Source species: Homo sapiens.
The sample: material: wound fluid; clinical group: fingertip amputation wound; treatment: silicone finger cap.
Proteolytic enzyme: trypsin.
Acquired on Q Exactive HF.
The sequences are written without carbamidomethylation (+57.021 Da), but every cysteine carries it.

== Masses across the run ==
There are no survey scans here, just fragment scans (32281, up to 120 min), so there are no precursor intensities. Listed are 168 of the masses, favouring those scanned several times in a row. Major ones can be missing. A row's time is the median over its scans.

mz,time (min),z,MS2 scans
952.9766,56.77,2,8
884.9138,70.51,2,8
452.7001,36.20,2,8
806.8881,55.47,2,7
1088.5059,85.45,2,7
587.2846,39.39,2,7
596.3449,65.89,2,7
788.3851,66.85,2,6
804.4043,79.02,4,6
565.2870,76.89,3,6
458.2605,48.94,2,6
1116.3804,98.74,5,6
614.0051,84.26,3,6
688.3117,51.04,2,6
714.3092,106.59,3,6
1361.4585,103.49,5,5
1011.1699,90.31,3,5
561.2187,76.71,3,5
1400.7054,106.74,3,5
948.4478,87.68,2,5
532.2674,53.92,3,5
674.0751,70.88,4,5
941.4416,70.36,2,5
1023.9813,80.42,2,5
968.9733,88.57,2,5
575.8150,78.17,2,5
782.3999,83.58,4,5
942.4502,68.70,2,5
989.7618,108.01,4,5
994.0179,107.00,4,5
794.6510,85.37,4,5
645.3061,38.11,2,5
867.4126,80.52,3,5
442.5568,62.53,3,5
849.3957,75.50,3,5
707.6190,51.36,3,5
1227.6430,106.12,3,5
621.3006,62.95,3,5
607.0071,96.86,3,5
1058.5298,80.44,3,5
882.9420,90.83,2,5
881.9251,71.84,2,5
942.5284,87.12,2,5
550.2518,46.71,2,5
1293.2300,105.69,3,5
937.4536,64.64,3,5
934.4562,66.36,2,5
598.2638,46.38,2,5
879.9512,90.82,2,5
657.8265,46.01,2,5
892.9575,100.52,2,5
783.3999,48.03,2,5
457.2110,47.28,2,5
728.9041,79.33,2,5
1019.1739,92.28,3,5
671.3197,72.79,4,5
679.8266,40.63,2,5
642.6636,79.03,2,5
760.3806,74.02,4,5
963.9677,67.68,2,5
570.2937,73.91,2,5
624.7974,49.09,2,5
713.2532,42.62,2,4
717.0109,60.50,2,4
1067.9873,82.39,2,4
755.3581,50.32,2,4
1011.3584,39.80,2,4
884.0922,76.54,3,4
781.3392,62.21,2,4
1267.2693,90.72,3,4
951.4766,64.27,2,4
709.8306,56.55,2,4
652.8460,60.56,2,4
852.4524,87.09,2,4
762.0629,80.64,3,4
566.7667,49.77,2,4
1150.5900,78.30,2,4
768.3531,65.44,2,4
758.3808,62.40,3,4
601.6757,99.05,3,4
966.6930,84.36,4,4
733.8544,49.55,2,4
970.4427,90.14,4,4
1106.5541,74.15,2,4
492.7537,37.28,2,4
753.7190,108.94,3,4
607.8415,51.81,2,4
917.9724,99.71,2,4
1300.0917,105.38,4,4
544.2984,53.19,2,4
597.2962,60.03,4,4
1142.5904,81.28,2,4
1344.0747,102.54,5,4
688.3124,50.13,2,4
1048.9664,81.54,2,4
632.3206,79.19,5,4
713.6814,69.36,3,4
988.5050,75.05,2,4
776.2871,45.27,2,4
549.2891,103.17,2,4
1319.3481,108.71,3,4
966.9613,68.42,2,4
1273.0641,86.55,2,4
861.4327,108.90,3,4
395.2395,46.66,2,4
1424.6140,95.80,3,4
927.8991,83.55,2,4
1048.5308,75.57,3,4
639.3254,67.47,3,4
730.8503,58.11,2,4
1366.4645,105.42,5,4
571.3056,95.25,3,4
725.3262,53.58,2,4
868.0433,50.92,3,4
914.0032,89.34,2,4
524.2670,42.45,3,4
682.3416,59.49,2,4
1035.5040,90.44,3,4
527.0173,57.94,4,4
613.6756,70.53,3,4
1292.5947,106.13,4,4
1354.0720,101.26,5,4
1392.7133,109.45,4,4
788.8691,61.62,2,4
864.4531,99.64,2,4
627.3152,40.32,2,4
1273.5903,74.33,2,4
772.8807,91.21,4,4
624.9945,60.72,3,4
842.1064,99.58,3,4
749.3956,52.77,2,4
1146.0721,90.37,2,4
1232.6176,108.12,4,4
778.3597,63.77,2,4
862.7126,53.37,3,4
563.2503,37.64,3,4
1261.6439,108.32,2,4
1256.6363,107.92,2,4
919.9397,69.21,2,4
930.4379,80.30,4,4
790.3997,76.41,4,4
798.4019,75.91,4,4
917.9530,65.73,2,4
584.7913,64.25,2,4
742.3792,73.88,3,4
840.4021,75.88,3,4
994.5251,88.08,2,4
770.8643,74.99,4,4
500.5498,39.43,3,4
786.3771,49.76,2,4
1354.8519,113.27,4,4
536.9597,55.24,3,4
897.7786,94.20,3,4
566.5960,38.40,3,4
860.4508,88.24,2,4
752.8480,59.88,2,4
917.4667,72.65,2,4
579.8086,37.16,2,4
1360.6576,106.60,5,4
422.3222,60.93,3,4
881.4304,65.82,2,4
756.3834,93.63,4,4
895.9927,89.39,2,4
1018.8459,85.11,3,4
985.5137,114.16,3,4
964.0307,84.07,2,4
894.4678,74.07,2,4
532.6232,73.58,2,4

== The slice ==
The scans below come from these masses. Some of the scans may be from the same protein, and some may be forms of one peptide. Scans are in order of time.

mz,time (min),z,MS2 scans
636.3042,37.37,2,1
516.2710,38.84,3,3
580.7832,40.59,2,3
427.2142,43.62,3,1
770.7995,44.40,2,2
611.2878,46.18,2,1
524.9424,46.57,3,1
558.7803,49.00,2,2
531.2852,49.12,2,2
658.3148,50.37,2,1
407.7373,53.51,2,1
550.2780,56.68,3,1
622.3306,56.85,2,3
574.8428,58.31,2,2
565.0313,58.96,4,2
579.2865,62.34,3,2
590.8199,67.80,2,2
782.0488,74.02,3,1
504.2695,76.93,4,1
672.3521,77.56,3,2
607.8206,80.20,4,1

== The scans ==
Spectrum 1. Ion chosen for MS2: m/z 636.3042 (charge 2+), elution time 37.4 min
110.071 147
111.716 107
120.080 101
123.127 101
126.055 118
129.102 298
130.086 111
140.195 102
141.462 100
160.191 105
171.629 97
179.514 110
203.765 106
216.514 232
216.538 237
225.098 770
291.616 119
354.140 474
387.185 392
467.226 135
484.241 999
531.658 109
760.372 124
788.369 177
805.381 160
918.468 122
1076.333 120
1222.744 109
Peak annotations: 110.071 (Imm-H); 225.098 (b2); 354.140 (b3); 387.185 (y4); 467.226 (b4); 484.241 (y5); 760.372 (a7); 788.369 (b7); 805.381 (y8); 918.468 (y9)
Candidates, best first:
#1 SHELPSHPPPSS, 0.90
Source protein: Alpha-hemoglobin-stabilizing protein (AHSP, Q9NZD4)

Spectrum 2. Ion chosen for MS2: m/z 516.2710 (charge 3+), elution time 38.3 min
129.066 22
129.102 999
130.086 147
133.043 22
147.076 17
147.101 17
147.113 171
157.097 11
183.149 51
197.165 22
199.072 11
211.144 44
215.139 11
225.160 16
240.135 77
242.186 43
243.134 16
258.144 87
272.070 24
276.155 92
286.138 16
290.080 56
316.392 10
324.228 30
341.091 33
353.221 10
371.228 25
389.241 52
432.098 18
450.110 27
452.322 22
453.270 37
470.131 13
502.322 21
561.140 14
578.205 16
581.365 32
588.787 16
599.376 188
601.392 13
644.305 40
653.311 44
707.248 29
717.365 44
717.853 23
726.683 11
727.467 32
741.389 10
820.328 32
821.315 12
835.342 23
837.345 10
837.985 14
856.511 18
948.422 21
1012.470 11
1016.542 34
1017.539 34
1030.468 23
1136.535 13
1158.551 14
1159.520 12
Peak annotations: 129.102 (y1-18); 130.086 (y1-17); 133.043 (Imm-C(cam)); 147.113 (y1); 225.160 (b2-17); 242.186 (b2); 258.144 (y2-18); 276.155 (y2); 324.228 (internal-PLL); 353.221 (b3-18); 371.228 (b3); 389.241 (y3); 432.098 (internal-ECC-18); 450.110 (internal-ECC); 452.322 (internal-KPLL); 453.270 (internal-PLLE); 502.322 (y4); 578.205 (internal-KECC); 581.365 (y5-18); 588.787 (y9(2+)); 599.376 (y5); 644.305 (y10-18(2+)); 653.311 (y10(2+)); 717.365 (y11(2+)); 727.467 (y6); 820.328 (b6); 856.511 (y7); 948.422 (b7); 1016.542 (y8); 1017.539 (y8 iso1); 1158.551 (b9)
Candidates, best first:
#1 LKECCEKPLLEK, 0.99
Source protein: Albumin (ALB, P02768)

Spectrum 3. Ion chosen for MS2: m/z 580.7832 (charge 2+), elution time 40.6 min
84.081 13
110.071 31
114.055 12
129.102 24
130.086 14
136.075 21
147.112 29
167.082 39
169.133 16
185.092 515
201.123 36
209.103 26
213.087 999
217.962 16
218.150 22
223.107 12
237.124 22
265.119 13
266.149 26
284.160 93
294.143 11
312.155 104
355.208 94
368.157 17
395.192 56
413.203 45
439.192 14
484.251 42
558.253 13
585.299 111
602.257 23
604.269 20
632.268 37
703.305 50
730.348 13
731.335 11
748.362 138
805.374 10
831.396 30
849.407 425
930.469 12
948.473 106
Peak annotations: 84.081 (Imm-K-17); 110.071 (Imm-H); 114.055 (a1); 129.102 (y1-18); 130.086 (y1-17); 136.075 (Imm-Y); 147.112 (y1); 185.092 (a2); 201.123 (y2-17); 209.103 (internal-HA); 213.087 (b2); 218.150 (y2); 237.124 (internal-TY-28); 265.119 (internal-TY); 284.160 (a3); 294.143 (b3-18); 312.155 (b3); 355.208 (y3); 368.157 (internal-TEH); 395.192 (b4-18); 413.203 (b4); 439.192 (internal-TEHA); 484.251 (y4); 558.253 (b5-18); 585.299 (y5); 730.348 (y6-18); 731.335 (y6-17); 748.362 (y6); 831.396 (y7-18); 849.407 (y7); 930.469 (y8-18); 948.473 (y8)
Candidates, best first:
#1 (+26)-DAVTYTEHAK, 0.85
Source protein: Histone H4 (H4C1, P62805)

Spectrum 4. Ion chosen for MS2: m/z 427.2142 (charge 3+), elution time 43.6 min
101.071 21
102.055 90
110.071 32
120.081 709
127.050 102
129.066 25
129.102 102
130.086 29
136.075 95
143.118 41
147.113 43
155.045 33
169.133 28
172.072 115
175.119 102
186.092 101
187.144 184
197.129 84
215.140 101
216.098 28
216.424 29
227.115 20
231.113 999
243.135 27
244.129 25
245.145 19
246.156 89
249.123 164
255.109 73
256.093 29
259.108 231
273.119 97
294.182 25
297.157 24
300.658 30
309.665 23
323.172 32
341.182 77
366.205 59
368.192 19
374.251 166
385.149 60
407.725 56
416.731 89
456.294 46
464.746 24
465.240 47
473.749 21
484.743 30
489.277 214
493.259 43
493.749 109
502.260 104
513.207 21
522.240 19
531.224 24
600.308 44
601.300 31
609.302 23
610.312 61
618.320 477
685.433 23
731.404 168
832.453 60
Peak annotations: 102.055 (a1); 120.081 (Imm-F); 172.072 (internal-GN); 175.119 (y1); 187.144 (internal-TL-28); 197.129 (internal-TL-18); 215.140 (internal-TL); 216.098 (internal-NT); 243.135 (internal-LE); 244.129 (internal-DK); 245.145 (y4(2+)); 246.156 (y2); 249.123 (a2); 255.109 (internal-GNT-18); 259.108 (b2-18); 273.119 (internal-GNT); 300.658 (y5-18(2+)); 309.665 (y5(2+)); 366.205 (y6(2+)); 374.251 (y3); 407.725 (y7-18(2+)); 416.731 (y7(2+)); 464.746 (y8-18(2+)); 465.240 (y8-17(2+)); 473.749 (y8(2+)); 489.277 (y4); 493.259 (y9-18(2+)); 493.749 (y9-17(2+)); 502.260 (y9(2+)); 531.224 (b5-18); 600.308 (y5-18); 601.300 (y5-17); 618.320 (y5); 731.404 (y6); 832.453 (y7)
Candidates, best first:
#1 EFGNTLEDKAR, 0.99
Source protein: Apolipoprotein C-I (APOC1, P02654)

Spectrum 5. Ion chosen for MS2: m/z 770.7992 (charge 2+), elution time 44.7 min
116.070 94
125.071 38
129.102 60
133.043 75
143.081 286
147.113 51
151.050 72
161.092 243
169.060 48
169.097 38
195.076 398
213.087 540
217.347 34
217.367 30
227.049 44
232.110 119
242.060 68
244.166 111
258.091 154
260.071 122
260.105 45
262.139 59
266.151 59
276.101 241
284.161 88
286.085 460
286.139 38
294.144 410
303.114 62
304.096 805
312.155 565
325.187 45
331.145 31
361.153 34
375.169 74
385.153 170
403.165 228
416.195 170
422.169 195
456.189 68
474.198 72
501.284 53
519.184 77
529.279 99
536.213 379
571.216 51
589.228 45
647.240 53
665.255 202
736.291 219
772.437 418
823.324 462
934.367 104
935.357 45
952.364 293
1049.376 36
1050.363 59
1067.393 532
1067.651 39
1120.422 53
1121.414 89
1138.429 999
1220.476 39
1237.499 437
Peak annotations: 116.070 (a1); 129.102 (y1-18); 133.043 (Imm-C(cam)); 147.113 (y1); 232.110 (internal-CV-28); 260.105 (internal-CV); 262.139 (y2); 276.101 (a2); 286.085 (b2-18); 286.139 (internal-VAD); 304.096 (b2); 331.145 (internal-CVA); 375.169 (a3); 385.153 (b3-18); 403.165 (b3); 422.169 (y3); 456.189 (b4-18); 474.198 (b4); 519.184 (y4-17); 536.213 (y4); 571.216 (b5-18); 589.228 (b5); 647.240 (y5-18); 665.255 (y5); 736.291 (y6); 823.324 (y7); 952.364 (y8); 1049.376 (y9-18); 1050.363 (y9-17); 1067.393 (y9); 1120.422 (y10-18); 1138.429 (y10); 1220.476 (y11-17); 1237.499 (y11)
Candidates, best first:
#1 (ac)-TCVADESAENCDK, 0.85
Source protein: Albumin (ALB, P02768)

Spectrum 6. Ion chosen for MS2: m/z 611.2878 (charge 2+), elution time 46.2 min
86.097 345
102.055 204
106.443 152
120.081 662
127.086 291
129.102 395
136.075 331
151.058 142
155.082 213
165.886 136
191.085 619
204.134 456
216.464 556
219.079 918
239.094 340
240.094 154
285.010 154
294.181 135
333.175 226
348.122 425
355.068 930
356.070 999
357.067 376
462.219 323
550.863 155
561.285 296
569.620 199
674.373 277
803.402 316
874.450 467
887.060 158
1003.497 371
Peak annotations: 86.097 (Imm-L/I); 102.055 (Imm-E); 129.102 (y1-18); 155.082 (b2-64); 191.085 (a2); 204.134 (y2); 219.079 (b2); 333.175 (y3); 348.122 (b3); 462.219 (y4); 561.285 (y5); 674.373 (y6); 803.402 (y7); 874.450 (y8); 1003.497 (y9)
Candidates, best first:
#1 M(ox)AEAELVQ(deam)EGK, 0.99
Source protein: Caspase-14 (CASP14, P31944)

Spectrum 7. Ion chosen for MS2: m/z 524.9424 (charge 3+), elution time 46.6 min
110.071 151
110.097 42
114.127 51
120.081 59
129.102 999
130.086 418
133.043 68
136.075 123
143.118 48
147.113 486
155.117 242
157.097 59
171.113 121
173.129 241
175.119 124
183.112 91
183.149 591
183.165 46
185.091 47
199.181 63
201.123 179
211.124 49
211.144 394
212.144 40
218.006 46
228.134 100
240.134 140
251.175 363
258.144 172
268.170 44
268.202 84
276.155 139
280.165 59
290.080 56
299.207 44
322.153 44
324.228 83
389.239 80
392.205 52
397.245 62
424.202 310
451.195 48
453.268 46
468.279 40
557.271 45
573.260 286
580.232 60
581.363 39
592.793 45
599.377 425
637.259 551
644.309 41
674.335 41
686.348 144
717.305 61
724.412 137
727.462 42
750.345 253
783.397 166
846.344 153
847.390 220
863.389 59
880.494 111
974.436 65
Against scan 2, the neutral mass is about 26.01 Da heavier. The peaks in common include that scan's y1, y2, y3 and y5. Moved by the same mass: scan 2's b2 to 268.202, b3 to 397.245, b6 to 846.344, b7 to 974.436.
Peak annotations: 129.102 (y1-18); 130.086 (y1-17); 133.043 (Imm-C(cam)); 147.113 (y1); 251.175 (b2-17); 258.144 (y2-18); 268.202 (b2); 276.155 (y2); 324.228 (internal-PLL); 389.239 (y3); 397.245 (b3); 453.268 (internal-PLLE); 468.279 (internal-EKPL); 557.271 (b4); 581.363 (y5-18); 592.793 (b9(2+)); 599.377 (y5); 644.309 (y10-18(2+)); 717.305 (b5); 846.344 (b6); 974.436 (b7)
Candidates, best first:
#1 (+26)-LKECCEKPLLEK, 0.85
Source protein: Albumin (ALB, P02768)

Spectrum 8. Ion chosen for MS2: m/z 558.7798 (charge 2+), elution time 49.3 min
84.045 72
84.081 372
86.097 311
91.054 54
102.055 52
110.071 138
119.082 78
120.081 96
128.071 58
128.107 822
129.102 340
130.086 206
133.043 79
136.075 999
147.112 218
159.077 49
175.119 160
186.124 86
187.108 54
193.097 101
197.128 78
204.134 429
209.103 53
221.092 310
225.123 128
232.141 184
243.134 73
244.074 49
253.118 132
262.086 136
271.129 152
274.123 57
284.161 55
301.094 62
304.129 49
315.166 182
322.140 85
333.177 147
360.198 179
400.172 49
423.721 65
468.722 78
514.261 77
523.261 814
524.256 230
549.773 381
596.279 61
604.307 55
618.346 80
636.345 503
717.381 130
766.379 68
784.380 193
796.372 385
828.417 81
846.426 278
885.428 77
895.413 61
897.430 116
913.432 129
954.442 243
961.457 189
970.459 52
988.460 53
Peak annotations: 84.045 (Imm-E-18); 84.081 (Imm-K-17); 86.097 (Imm-L/I); 102.055 (Imm-E); 128.107 (a1); 129.102 (y1-18); 130.086 (y1-17); 147.112 (y1); 186.124 (y2-18); 187.108 (y2-17); 204.134 (y2); 243.134 (a2); 253.118 (b2-18); 271.129 (b2); 315.166 (y3-18); 333.177 (y3); 400.172 (b3); 423.721 (y7(2+)); 514.261 (internal-DELR); 549.773 (parent-18(2+)); 604.307 (y5); 717.381 (y6); 766.379 (b6-18); 784.380 (b6); 828.417 (y7-18); 846.426 (y7); 885.428 (a7); 895.413 (b7-18); 913.432 (b7); 961.457 (y8); 970.459 (b8)
Candidates, best first:
#1 (ac)-LDELRDEGK, 0.90
Source protein: Albumin (ALB, P02768)

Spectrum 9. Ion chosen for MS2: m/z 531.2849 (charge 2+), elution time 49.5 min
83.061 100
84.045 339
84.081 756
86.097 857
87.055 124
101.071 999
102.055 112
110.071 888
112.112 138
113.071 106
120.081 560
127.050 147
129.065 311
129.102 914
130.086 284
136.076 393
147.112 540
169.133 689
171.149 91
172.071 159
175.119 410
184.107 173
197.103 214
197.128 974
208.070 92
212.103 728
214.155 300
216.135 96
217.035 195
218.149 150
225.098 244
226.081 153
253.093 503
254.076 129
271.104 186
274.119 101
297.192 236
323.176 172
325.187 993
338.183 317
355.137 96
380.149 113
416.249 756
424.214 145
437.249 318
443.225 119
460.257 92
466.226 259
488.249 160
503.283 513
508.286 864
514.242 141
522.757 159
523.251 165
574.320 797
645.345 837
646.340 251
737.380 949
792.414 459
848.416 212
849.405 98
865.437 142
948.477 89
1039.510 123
Peak annotations: 84.045 (Imm-Q-17); 84.081 (Imm-K-17); 86.097 (Imm-L/I); 101.071 (Imm-Q); 112.112 (a1); 129.102 (y1-18); 130.086 (y1-17); 136.076 (Imm-Y); 147.112 (y1); 169.133 (a2); 197.128 (b2); 218.149 (y2); 297.192 (a3); 325.187 (b3); 416.249 (y4); 424.214 (y8-18(2+)); 460.257 (a4); 488.249 (b4); 503.283 (y5); 574.320 (y6); 737.380 (y7); 848.416 (y8-17); 865.437 (y8)
Candidates, best first:
#1 (+26)-LGQYASPTAK, 0.85
Source protein: Complement C4-B (C4B, P0C0L5) (or a close relative)

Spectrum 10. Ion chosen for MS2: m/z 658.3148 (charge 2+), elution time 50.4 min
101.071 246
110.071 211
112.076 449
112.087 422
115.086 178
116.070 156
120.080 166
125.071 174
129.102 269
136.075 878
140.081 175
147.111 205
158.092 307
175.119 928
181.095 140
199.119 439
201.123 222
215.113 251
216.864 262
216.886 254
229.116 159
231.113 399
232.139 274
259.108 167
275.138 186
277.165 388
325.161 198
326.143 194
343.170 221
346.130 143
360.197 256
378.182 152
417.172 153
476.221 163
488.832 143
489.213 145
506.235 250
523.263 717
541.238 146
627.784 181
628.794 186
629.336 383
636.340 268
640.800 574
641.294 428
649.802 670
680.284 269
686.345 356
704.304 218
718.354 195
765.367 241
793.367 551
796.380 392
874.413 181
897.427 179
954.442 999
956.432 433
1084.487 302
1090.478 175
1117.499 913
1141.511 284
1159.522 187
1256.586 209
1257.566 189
Peak annotations: 101.071 (Imm-Q); 112.087 (Imm-R-17); 136.075 (Imm-Y); 158.092 (y1-17); 175.119 (y1); 199.119 (b1); 215.113 (y2-17); 232.139 (y2); 343.170 (y3-17); 360.197 (y3); 506.235 (y4-17); 523.263 (y4); 636.340 (y5); 649.802 (parent-17(2+)); 680.284 (b5); 765.367 (a6); 793.367 (b6); 796.380 (y6); 897.427 (y7); 954.442 (y8); 956.432 (b7); 1084.487 (b8); 1117.499 (y9); 1141.511 (b9)
Candidates, best first:
#1 (ac)-RYGTCIYQGR, 0.90
Source protein: Neutrophil defensin 3 (DEFA3, P59666) (or a close relative)

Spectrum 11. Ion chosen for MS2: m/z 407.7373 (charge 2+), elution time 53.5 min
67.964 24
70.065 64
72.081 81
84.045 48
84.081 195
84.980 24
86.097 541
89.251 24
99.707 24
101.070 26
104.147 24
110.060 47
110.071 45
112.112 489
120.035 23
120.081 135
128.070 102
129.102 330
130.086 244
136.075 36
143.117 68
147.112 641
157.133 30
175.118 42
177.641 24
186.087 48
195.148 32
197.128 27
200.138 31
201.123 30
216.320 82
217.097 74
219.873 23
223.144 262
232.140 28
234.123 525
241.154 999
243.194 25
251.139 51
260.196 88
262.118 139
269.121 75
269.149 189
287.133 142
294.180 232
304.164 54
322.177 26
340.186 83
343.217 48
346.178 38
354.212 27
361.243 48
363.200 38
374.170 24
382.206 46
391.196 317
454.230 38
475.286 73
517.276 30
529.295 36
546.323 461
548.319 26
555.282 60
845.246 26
Peak annotations: 84.045 (Imm-E-18); 84.081 (Imm-K-17); 86.097 (Imm-L/I); 128.070 (a1); 129.102 (y1-18); 130.086 (y1-17); 147.112 (y1); 186.087 (internal-AN); 241.154 (a2); 251.139 (b2-18); 260.196 (y2); 269.121 (internal-ANT-18); 269.149 (b2); 287.133 (internal-ANT); 322.177 (b3-18); 340.186 (b3); 361.243 (y3); 454.230 (b4); 475.286 (y4); 529.295 (y5-17); 546.323 (y5)
Candidates, best first:
#1 (+26)-ELANTIK, 0.65
Source protein: Protein S100-A12 (S100A12, P80511), if the peptide is right

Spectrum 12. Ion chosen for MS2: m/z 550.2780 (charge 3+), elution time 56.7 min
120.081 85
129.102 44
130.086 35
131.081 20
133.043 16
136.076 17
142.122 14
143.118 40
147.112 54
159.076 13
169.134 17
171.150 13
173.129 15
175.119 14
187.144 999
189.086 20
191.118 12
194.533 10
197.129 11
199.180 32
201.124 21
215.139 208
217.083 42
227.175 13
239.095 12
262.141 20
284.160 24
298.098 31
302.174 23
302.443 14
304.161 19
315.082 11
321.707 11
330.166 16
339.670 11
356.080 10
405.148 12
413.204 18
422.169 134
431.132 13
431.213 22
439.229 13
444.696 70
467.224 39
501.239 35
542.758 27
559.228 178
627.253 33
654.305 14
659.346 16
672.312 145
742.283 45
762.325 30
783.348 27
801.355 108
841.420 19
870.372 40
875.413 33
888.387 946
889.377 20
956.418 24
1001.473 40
Peak annotations: 129.102 (y1-18); 130.086 (y1-17); 147.112 (y1); 173.129 (a2); 201.124 (b2); 302.174 (a3); 330.166 (b3); 783.348 (b7-18); 801.355 (b7); 870.372 (b8-18); 888.387 (b8); 1001.473 (b9)
Candidates, best first:
#1 VTELENDSLTNGDLK at M+1, 0.45
Source protein: Rab11 family-interacting protein 4 (RAB11FIP4, Q86YS3), if the peptide is right

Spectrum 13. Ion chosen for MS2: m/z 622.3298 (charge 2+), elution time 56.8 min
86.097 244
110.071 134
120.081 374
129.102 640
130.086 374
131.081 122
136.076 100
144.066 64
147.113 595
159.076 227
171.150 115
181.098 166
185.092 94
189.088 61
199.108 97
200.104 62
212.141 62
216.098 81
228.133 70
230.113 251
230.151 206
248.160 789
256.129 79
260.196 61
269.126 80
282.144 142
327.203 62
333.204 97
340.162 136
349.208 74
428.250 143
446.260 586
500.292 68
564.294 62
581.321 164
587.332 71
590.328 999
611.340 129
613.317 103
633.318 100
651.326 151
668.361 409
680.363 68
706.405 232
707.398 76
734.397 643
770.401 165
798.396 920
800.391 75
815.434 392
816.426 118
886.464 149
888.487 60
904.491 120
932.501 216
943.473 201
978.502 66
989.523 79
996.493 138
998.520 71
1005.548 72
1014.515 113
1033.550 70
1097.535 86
Peak annotations: 86.097 (Imm-L/I); 120.081 (Imm-F); 129.102 (y1-18); 130.086 (y1-17); 147.113 (y1); 230.151 (y2-18); 248.160 (y2); 349.208 (y3); 428.250 (y4-18); 446.260 (y4); 564.294 (b4); 587.332 (b5-64); 590.328 (parent-64(2+)); 613.317 (parent-18(2+)); 633.318 (b5-18); 651.326 (b5); 680.363 (y6); 734.397 (b6-64); 770.401 (a6); 798.396 (b6); 932.501 (b8-64); 996.493 (b8); 1033.550 (b9-64); 1097.535 (b9)
Candidates, best first:
#1 RM(ox)FLSFPTTK, 0.99
Source protein: Hemoglobin subunit alpha (HBA1, P69905) (or a close relative)

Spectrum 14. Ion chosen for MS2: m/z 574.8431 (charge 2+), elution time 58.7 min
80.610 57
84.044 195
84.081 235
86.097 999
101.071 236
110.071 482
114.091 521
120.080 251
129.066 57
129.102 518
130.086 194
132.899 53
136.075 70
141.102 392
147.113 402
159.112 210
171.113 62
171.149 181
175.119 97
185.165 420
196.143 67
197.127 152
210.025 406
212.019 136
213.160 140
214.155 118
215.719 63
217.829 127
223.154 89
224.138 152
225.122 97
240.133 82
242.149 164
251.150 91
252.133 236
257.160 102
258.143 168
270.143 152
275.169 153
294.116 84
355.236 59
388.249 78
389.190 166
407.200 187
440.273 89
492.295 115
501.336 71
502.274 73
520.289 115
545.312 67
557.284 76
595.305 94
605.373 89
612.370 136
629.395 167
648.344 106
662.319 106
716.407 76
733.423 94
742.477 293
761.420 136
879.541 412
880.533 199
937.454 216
Peak annotations: 84.044 (Imm-Q-17); 84.081 (Imm-K-17); 86.097 (Imm-L/I); 101.071 (Imm-Q); 110.071 (Imm-H); 114.091 (a1); 129.102 (y1-18); 130.086 (y1-17); 147.113 (y1); 223.154 (internal-HI-28); 242.149 (a2); 251.150 (internal-HI); 252.133 (b2-18); 257.160 (y2-18); 258.143 (y2-17); 270.143 (b2); 275.169 (y2); 388.249 (y3); 389.190 (b3-18); 407.200 (b3); 440.273 (y7(2+)); 501.336 (y4); 502.274 (b4-18); 520.289 (b4); 612.370 (y5-17); 629.395 (y5); 648.344 (b5); 742.477 (y6); 761.420 (b6); 879.541 (y7)
Candidates, best first:
#1 (ac)-VQHIQLLQK, 0.80
Source protein: Fibrinogen alpha chain (FGA, P02671), if the peptide is right

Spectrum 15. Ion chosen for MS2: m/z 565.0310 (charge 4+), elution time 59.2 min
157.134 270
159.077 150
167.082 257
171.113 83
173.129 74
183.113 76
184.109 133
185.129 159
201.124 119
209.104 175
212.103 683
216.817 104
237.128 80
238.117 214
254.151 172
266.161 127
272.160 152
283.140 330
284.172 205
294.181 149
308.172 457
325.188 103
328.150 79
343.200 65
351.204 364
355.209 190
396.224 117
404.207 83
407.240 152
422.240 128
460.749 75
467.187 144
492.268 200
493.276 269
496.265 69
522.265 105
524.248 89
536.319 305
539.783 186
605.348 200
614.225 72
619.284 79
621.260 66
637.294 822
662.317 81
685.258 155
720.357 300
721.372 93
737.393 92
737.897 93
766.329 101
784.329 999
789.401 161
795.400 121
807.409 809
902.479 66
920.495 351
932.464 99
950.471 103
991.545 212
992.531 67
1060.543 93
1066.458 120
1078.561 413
Peak annotations: 157.134 (internal-AL-28); 159.077 (internal-SA); 171.113 (b2); 173.129 (internal-LS-28); 183.113 (internal-LS-18); 184.109 (internal-PN-28); 185.129 (internal-AL); 201.124 (internal-LS); 209.104 (internal-AH); 212.103 (internal-PN); 254.151 (internal-ALS-18); 266.161 (y2-18); 272.160 (internal-ALS); 283.140 (internal-PNA); 284.172 (y2); 308.172 (b3); 355.209 (y3); 396.224 (internal-PNAL); 404.207 (y7(2+)); 407.240 (b4); 460.749 (y8(2+)); 467.187 (internal-HVDD); 492.268 (y4); 496.265 (y9(2+)); 522.265 (b5); 539.783 (y10(2+)); 605.348 (y5); 619.284 (b6-18); 637.294 (b6); 737.393 (y14(2+)); 737.897 (y14(2+) iso1); 766.329 (b7-18); 784.329 (b7); 789.401 (y7-18); 807.409 (y7); 902.479 (y8-18); 920.495 (y8); 991.545 (y9); 1060.543 (y10-18); 1066.458 (b10); 1078.561 (y10)
Candidates, best first:
#1 VAHVDDM(ox)PNALSALSDLHAHK, 0.99
Source protein: Hemoglobin subunit alpha (HBA1, P69905) (or a close relative)

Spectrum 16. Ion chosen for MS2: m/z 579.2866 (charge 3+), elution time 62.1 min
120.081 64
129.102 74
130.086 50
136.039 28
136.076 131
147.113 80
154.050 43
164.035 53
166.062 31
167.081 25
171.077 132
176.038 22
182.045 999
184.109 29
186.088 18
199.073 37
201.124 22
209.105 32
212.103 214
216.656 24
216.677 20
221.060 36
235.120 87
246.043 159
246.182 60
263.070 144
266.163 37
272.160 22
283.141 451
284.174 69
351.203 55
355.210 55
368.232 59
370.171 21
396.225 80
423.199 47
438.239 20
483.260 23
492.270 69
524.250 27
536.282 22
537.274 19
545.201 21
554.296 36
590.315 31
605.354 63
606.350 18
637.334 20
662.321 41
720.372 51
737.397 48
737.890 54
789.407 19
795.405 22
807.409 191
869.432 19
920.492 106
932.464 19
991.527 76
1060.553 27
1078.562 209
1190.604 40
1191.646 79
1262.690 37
Relative to scan 15, this peptide measures about 521.26 Da lighter. Shared peaks include that scan's y3, y4, y5, y7, y8, y9, y10 and y14(2+). Shifted by that mass: scan 15's b7 to 263.070 (b2 here), b10 to 545.201 (b5 here).
Peak annotations: 129.102 (y1-18); 130.086 (y1-17); 147.113 (y1); 199.073 (b2-64); 263.070 (b2); 266.163 (y2-18); 272.160 (internal-ALS); 283.141 (internal-PNA); 284.174 (y2); 355.210 (y3); 396.225 (internal-PNAL); 483.260 (internal-PNALS); 492.270 (y4); 545.201 (b5); 554.296 (internal-PNALSA); 605.354 (y5); 720.372 (y6); 737.397 (y14(2+)); 789.407 (y7-18); 807.409 (y7); 920.492 (y8); 991.527 (y9); 1060.553 (y10-18); 1078.562 (y10); 1191.646 (y11); 1262.690 (y12)
Candidates, best first:
#1 DM(ox)PNALSALSDLHAHK, 0.99
Source protein: Hemoglobin subunit alpha (HBA1, P69905) (or a close relative)

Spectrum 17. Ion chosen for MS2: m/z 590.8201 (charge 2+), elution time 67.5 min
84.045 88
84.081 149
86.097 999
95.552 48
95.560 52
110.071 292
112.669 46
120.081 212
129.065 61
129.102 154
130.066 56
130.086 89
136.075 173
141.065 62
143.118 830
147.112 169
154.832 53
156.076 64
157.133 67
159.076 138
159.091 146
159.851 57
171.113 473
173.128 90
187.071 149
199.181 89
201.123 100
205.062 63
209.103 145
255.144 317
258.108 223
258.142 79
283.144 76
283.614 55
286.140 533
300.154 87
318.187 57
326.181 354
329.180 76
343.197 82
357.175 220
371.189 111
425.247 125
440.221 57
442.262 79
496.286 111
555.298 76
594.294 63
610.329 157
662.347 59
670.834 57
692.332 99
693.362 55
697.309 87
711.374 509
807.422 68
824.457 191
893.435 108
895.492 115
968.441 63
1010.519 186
Peak annotations: 86.097 (Imm-L/I); 110.071 (Imm-H); 143.118 (a2); 159.076 (internal-AD-28); 171.113 (b2); 187.071 (internal-AD); 209.103 (internal-AH); 255.144 (y2); 258.108 (internal-ADA); 258.142 (a3); 286.140 (b3); 300.154 (internal-DAL); 326.181 (y3); 329.180 (a4); 357.175 (b4); 371.189 (internal-ADAL); 425.247 (y4); 496.286 (y5); 610.329 (y6); 693.362 (y7-18); 711.374 (y7); 807.422 (y8-17); 824.457 (y8); 895.492 (y9); 1010.519 (y10)
Candidates, best first:
#1 VADALTNAVAHV, 0.99
Source protein: Hemoglobin subunit alpha (HBA1, P69905) (or a close relative)

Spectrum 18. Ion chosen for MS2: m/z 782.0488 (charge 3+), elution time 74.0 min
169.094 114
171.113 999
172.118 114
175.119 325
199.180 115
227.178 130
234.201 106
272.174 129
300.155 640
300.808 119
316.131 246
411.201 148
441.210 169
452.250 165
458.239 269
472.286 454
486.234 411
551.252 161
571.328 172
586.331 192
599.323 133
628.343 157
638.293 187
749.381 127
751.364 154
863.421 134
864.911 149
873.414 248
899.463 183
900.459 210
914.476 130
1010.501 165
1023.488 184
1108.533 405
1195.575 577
Peak annotations: 171.113 (b2); 172.118 (b2 iso1); 300.155 (b3); 316.131 (internal-EW); 458.239 (a4); 472.286 (y4); 486.234 (b4); 571.328 (a5); 599.323 (b5); 749.381 (y6); 863.421 (y7); 864.911 (y16-17(2+)); 873.414 (y16(2+)); 1108.533 (y10); 1195.575 (y11)
Candidates, best first:
#1 GLEWIGEINHSGSTNYNPS(fo)LK, 0.40
Source protein: Immunoglobulin heavy variable 4-34 (IGHV4-34, P06331), if the peptide is right

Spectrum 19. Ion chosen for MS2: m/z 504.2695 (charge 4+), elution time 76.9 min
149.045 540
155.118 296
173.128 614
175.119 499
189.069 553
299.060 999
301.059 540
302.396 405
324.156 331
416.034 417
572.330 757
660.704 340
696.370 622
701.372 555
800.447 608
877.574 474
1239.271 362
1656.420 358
Peak annotations: 175.119 (y1); 324.156 (internal-PPE); 572.330 (y4); 696.370 (b6); 701.372 (y5); 800.447 (y6)
Candidates, best first:
#1 FPKPPEIANGYVEHLFR, 0.90
Source protein: Haptoglobin-related protein (HPR, P00739)

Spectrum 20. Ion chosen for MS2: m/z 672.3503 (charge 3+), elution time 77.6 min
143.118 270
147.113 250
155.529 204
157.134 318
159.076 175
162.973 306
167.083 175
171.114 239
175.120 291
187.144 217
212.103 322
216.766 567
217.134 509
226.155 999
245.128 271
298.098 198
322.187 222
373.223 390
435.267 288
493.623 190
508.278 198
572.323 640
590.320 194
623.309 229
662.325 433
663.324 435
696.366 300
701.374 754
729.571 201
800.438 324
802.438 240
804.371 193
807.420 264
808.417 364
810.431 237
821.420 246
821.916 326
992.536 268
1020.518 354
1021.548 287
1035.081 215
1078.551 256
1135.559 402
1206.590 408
Against scan 19, the neutral mass is about 0.98 Da heavier. Recurring here: scan 19's b6, y1, y4, y5 and y6.
Peak annotations: 175.120 (y1); 217.134 (a2); 245.128 (b2); 322.187 (y2); 373.223 (b3); 435.267 (y3); 508.278 (internal-PPEIA); 572.323 (y4); 696.366 (b6); 701.374 (y5); 800.438 (y6); 821.916 (y14(2+)); 1020.518 (y8); 1135.559 (y9); 1206.590 (y10)
Candidates, best first:
#1 FPKPPEIAN(deam)GYVEHLFR, 0.99
Source protein: Haptoglobin-related protein (HPR, P00739)

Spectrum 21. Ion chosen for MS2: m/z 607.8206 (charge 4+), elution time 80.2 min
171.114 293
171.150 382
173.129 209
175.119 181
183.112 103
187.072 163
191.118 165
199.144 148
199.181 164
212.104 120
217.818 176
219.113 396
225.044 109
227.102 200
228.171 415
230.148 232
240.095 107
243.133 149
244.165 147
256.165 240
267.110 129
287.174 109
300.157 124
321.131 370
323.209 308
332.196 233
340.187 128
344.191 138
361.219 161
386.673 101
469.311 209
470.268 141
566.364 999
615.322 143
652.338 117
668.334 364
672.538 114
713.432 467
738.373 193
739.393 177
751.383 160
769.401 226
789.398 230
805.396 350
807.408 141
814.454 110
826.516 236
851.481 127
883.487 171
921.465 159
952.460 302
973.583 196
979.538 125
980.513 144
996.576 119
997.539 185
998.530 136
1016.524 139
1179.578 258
Peak annotations: 175.119 (y1); 230.148 (b2); 344.191 (y3-17); 361.219 (y3); 652.338 (y5); 738.373 (b6); 789.398 (y13(2+)); 805.396 (y6); 952.460 (y7); 980.513 (b8); 1179.578 (y9)
Candidates, best first:
#1 TKLEEHLEGIVNIFH(ox)QYSVR, 0.70
Source protein: Protein S100-A12 (S100A12, P80511), if the peptide is right

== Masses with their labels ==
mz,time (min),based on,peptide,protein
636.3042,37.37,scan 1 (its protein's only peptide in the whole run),SHELPSHPPPSS,AHSP (rests on one peptide)
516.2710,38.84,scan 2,LKECCEKPLLEK,ALB
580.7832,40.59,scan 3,(+26)-DAVTYTEHAK,H4C1
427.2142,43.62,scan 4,EFGNTLEDKAR,APOC1
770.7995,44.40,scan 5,(ac)-TCVADESAENCDK,ALB
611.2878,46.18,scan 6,M(ox)AEAELVQ(deam)EGK,CASP14
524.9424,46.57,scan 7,(+26)-LKECCEKPLLEK,ALB
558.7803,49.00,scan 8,(ac)-LDELRDEGK,ALB
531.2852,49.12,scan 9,(+26)-LGQYASPTAK,C4B (or a close relative)
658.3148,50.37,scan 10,(ac)-RYGTCIYQGR,DEFA3 (or a close relative)
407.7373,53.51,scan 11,(+26)-ELANTIK (uncertain),"S100A12, if the peptide is right"
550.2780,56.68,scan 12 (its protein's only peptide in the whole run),VTELENDSLTNGDLK at M+1 (only a guess),"RAB11FIP4, if the peptide is right (rests on one peptide)"
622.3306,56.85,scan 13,RM(ox)FLSFPTTK,HBA1 (or a close relative)
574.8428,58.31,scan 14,(ac)-VQHIQLLQK (uncertain),"FGA, if the peptide is right"
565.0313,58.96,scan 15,VAHVDDM(ox)PNALSALSDLHAHK,HBA1 (or a close relative)
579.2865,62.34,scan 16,DM(ox)PNALSALSDLHAHK,HBA1 (or a close relative)
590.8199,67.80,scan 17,VADALTNAVAHV,HBA1 (or a close relative)
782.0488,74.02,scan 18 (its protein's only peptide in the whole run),GLEWIGEINHSGSTNYNPS(fo)LK (only a guess),"IGHV4-34, if the peptide is right (rests on one peptide)"
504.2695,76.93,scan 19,FPKPPEIANGYVEHLFR,HPR
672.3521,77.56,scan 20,FPKPPEIAN(deam)GYVEHLFR,HPR
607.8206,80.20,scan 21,TKLEEHLEGIVNIFH(ox)QYSVR (uncertain),"S100A12, if the peptide is right"

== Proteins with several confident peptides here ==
- Scans 2, 5, 7 and 8: 3 peptides of Albumin (ALB, P02768). These scans cover residues 76-88, 206-214 and 299-310 of its 609 residues.
- Scans 13, 15, 16 and 17: 4 peptides of Hemoglobin subunit alpha (HBA1, P69905). These scans cover residues 32-41 and 63-91 of its 142 residues.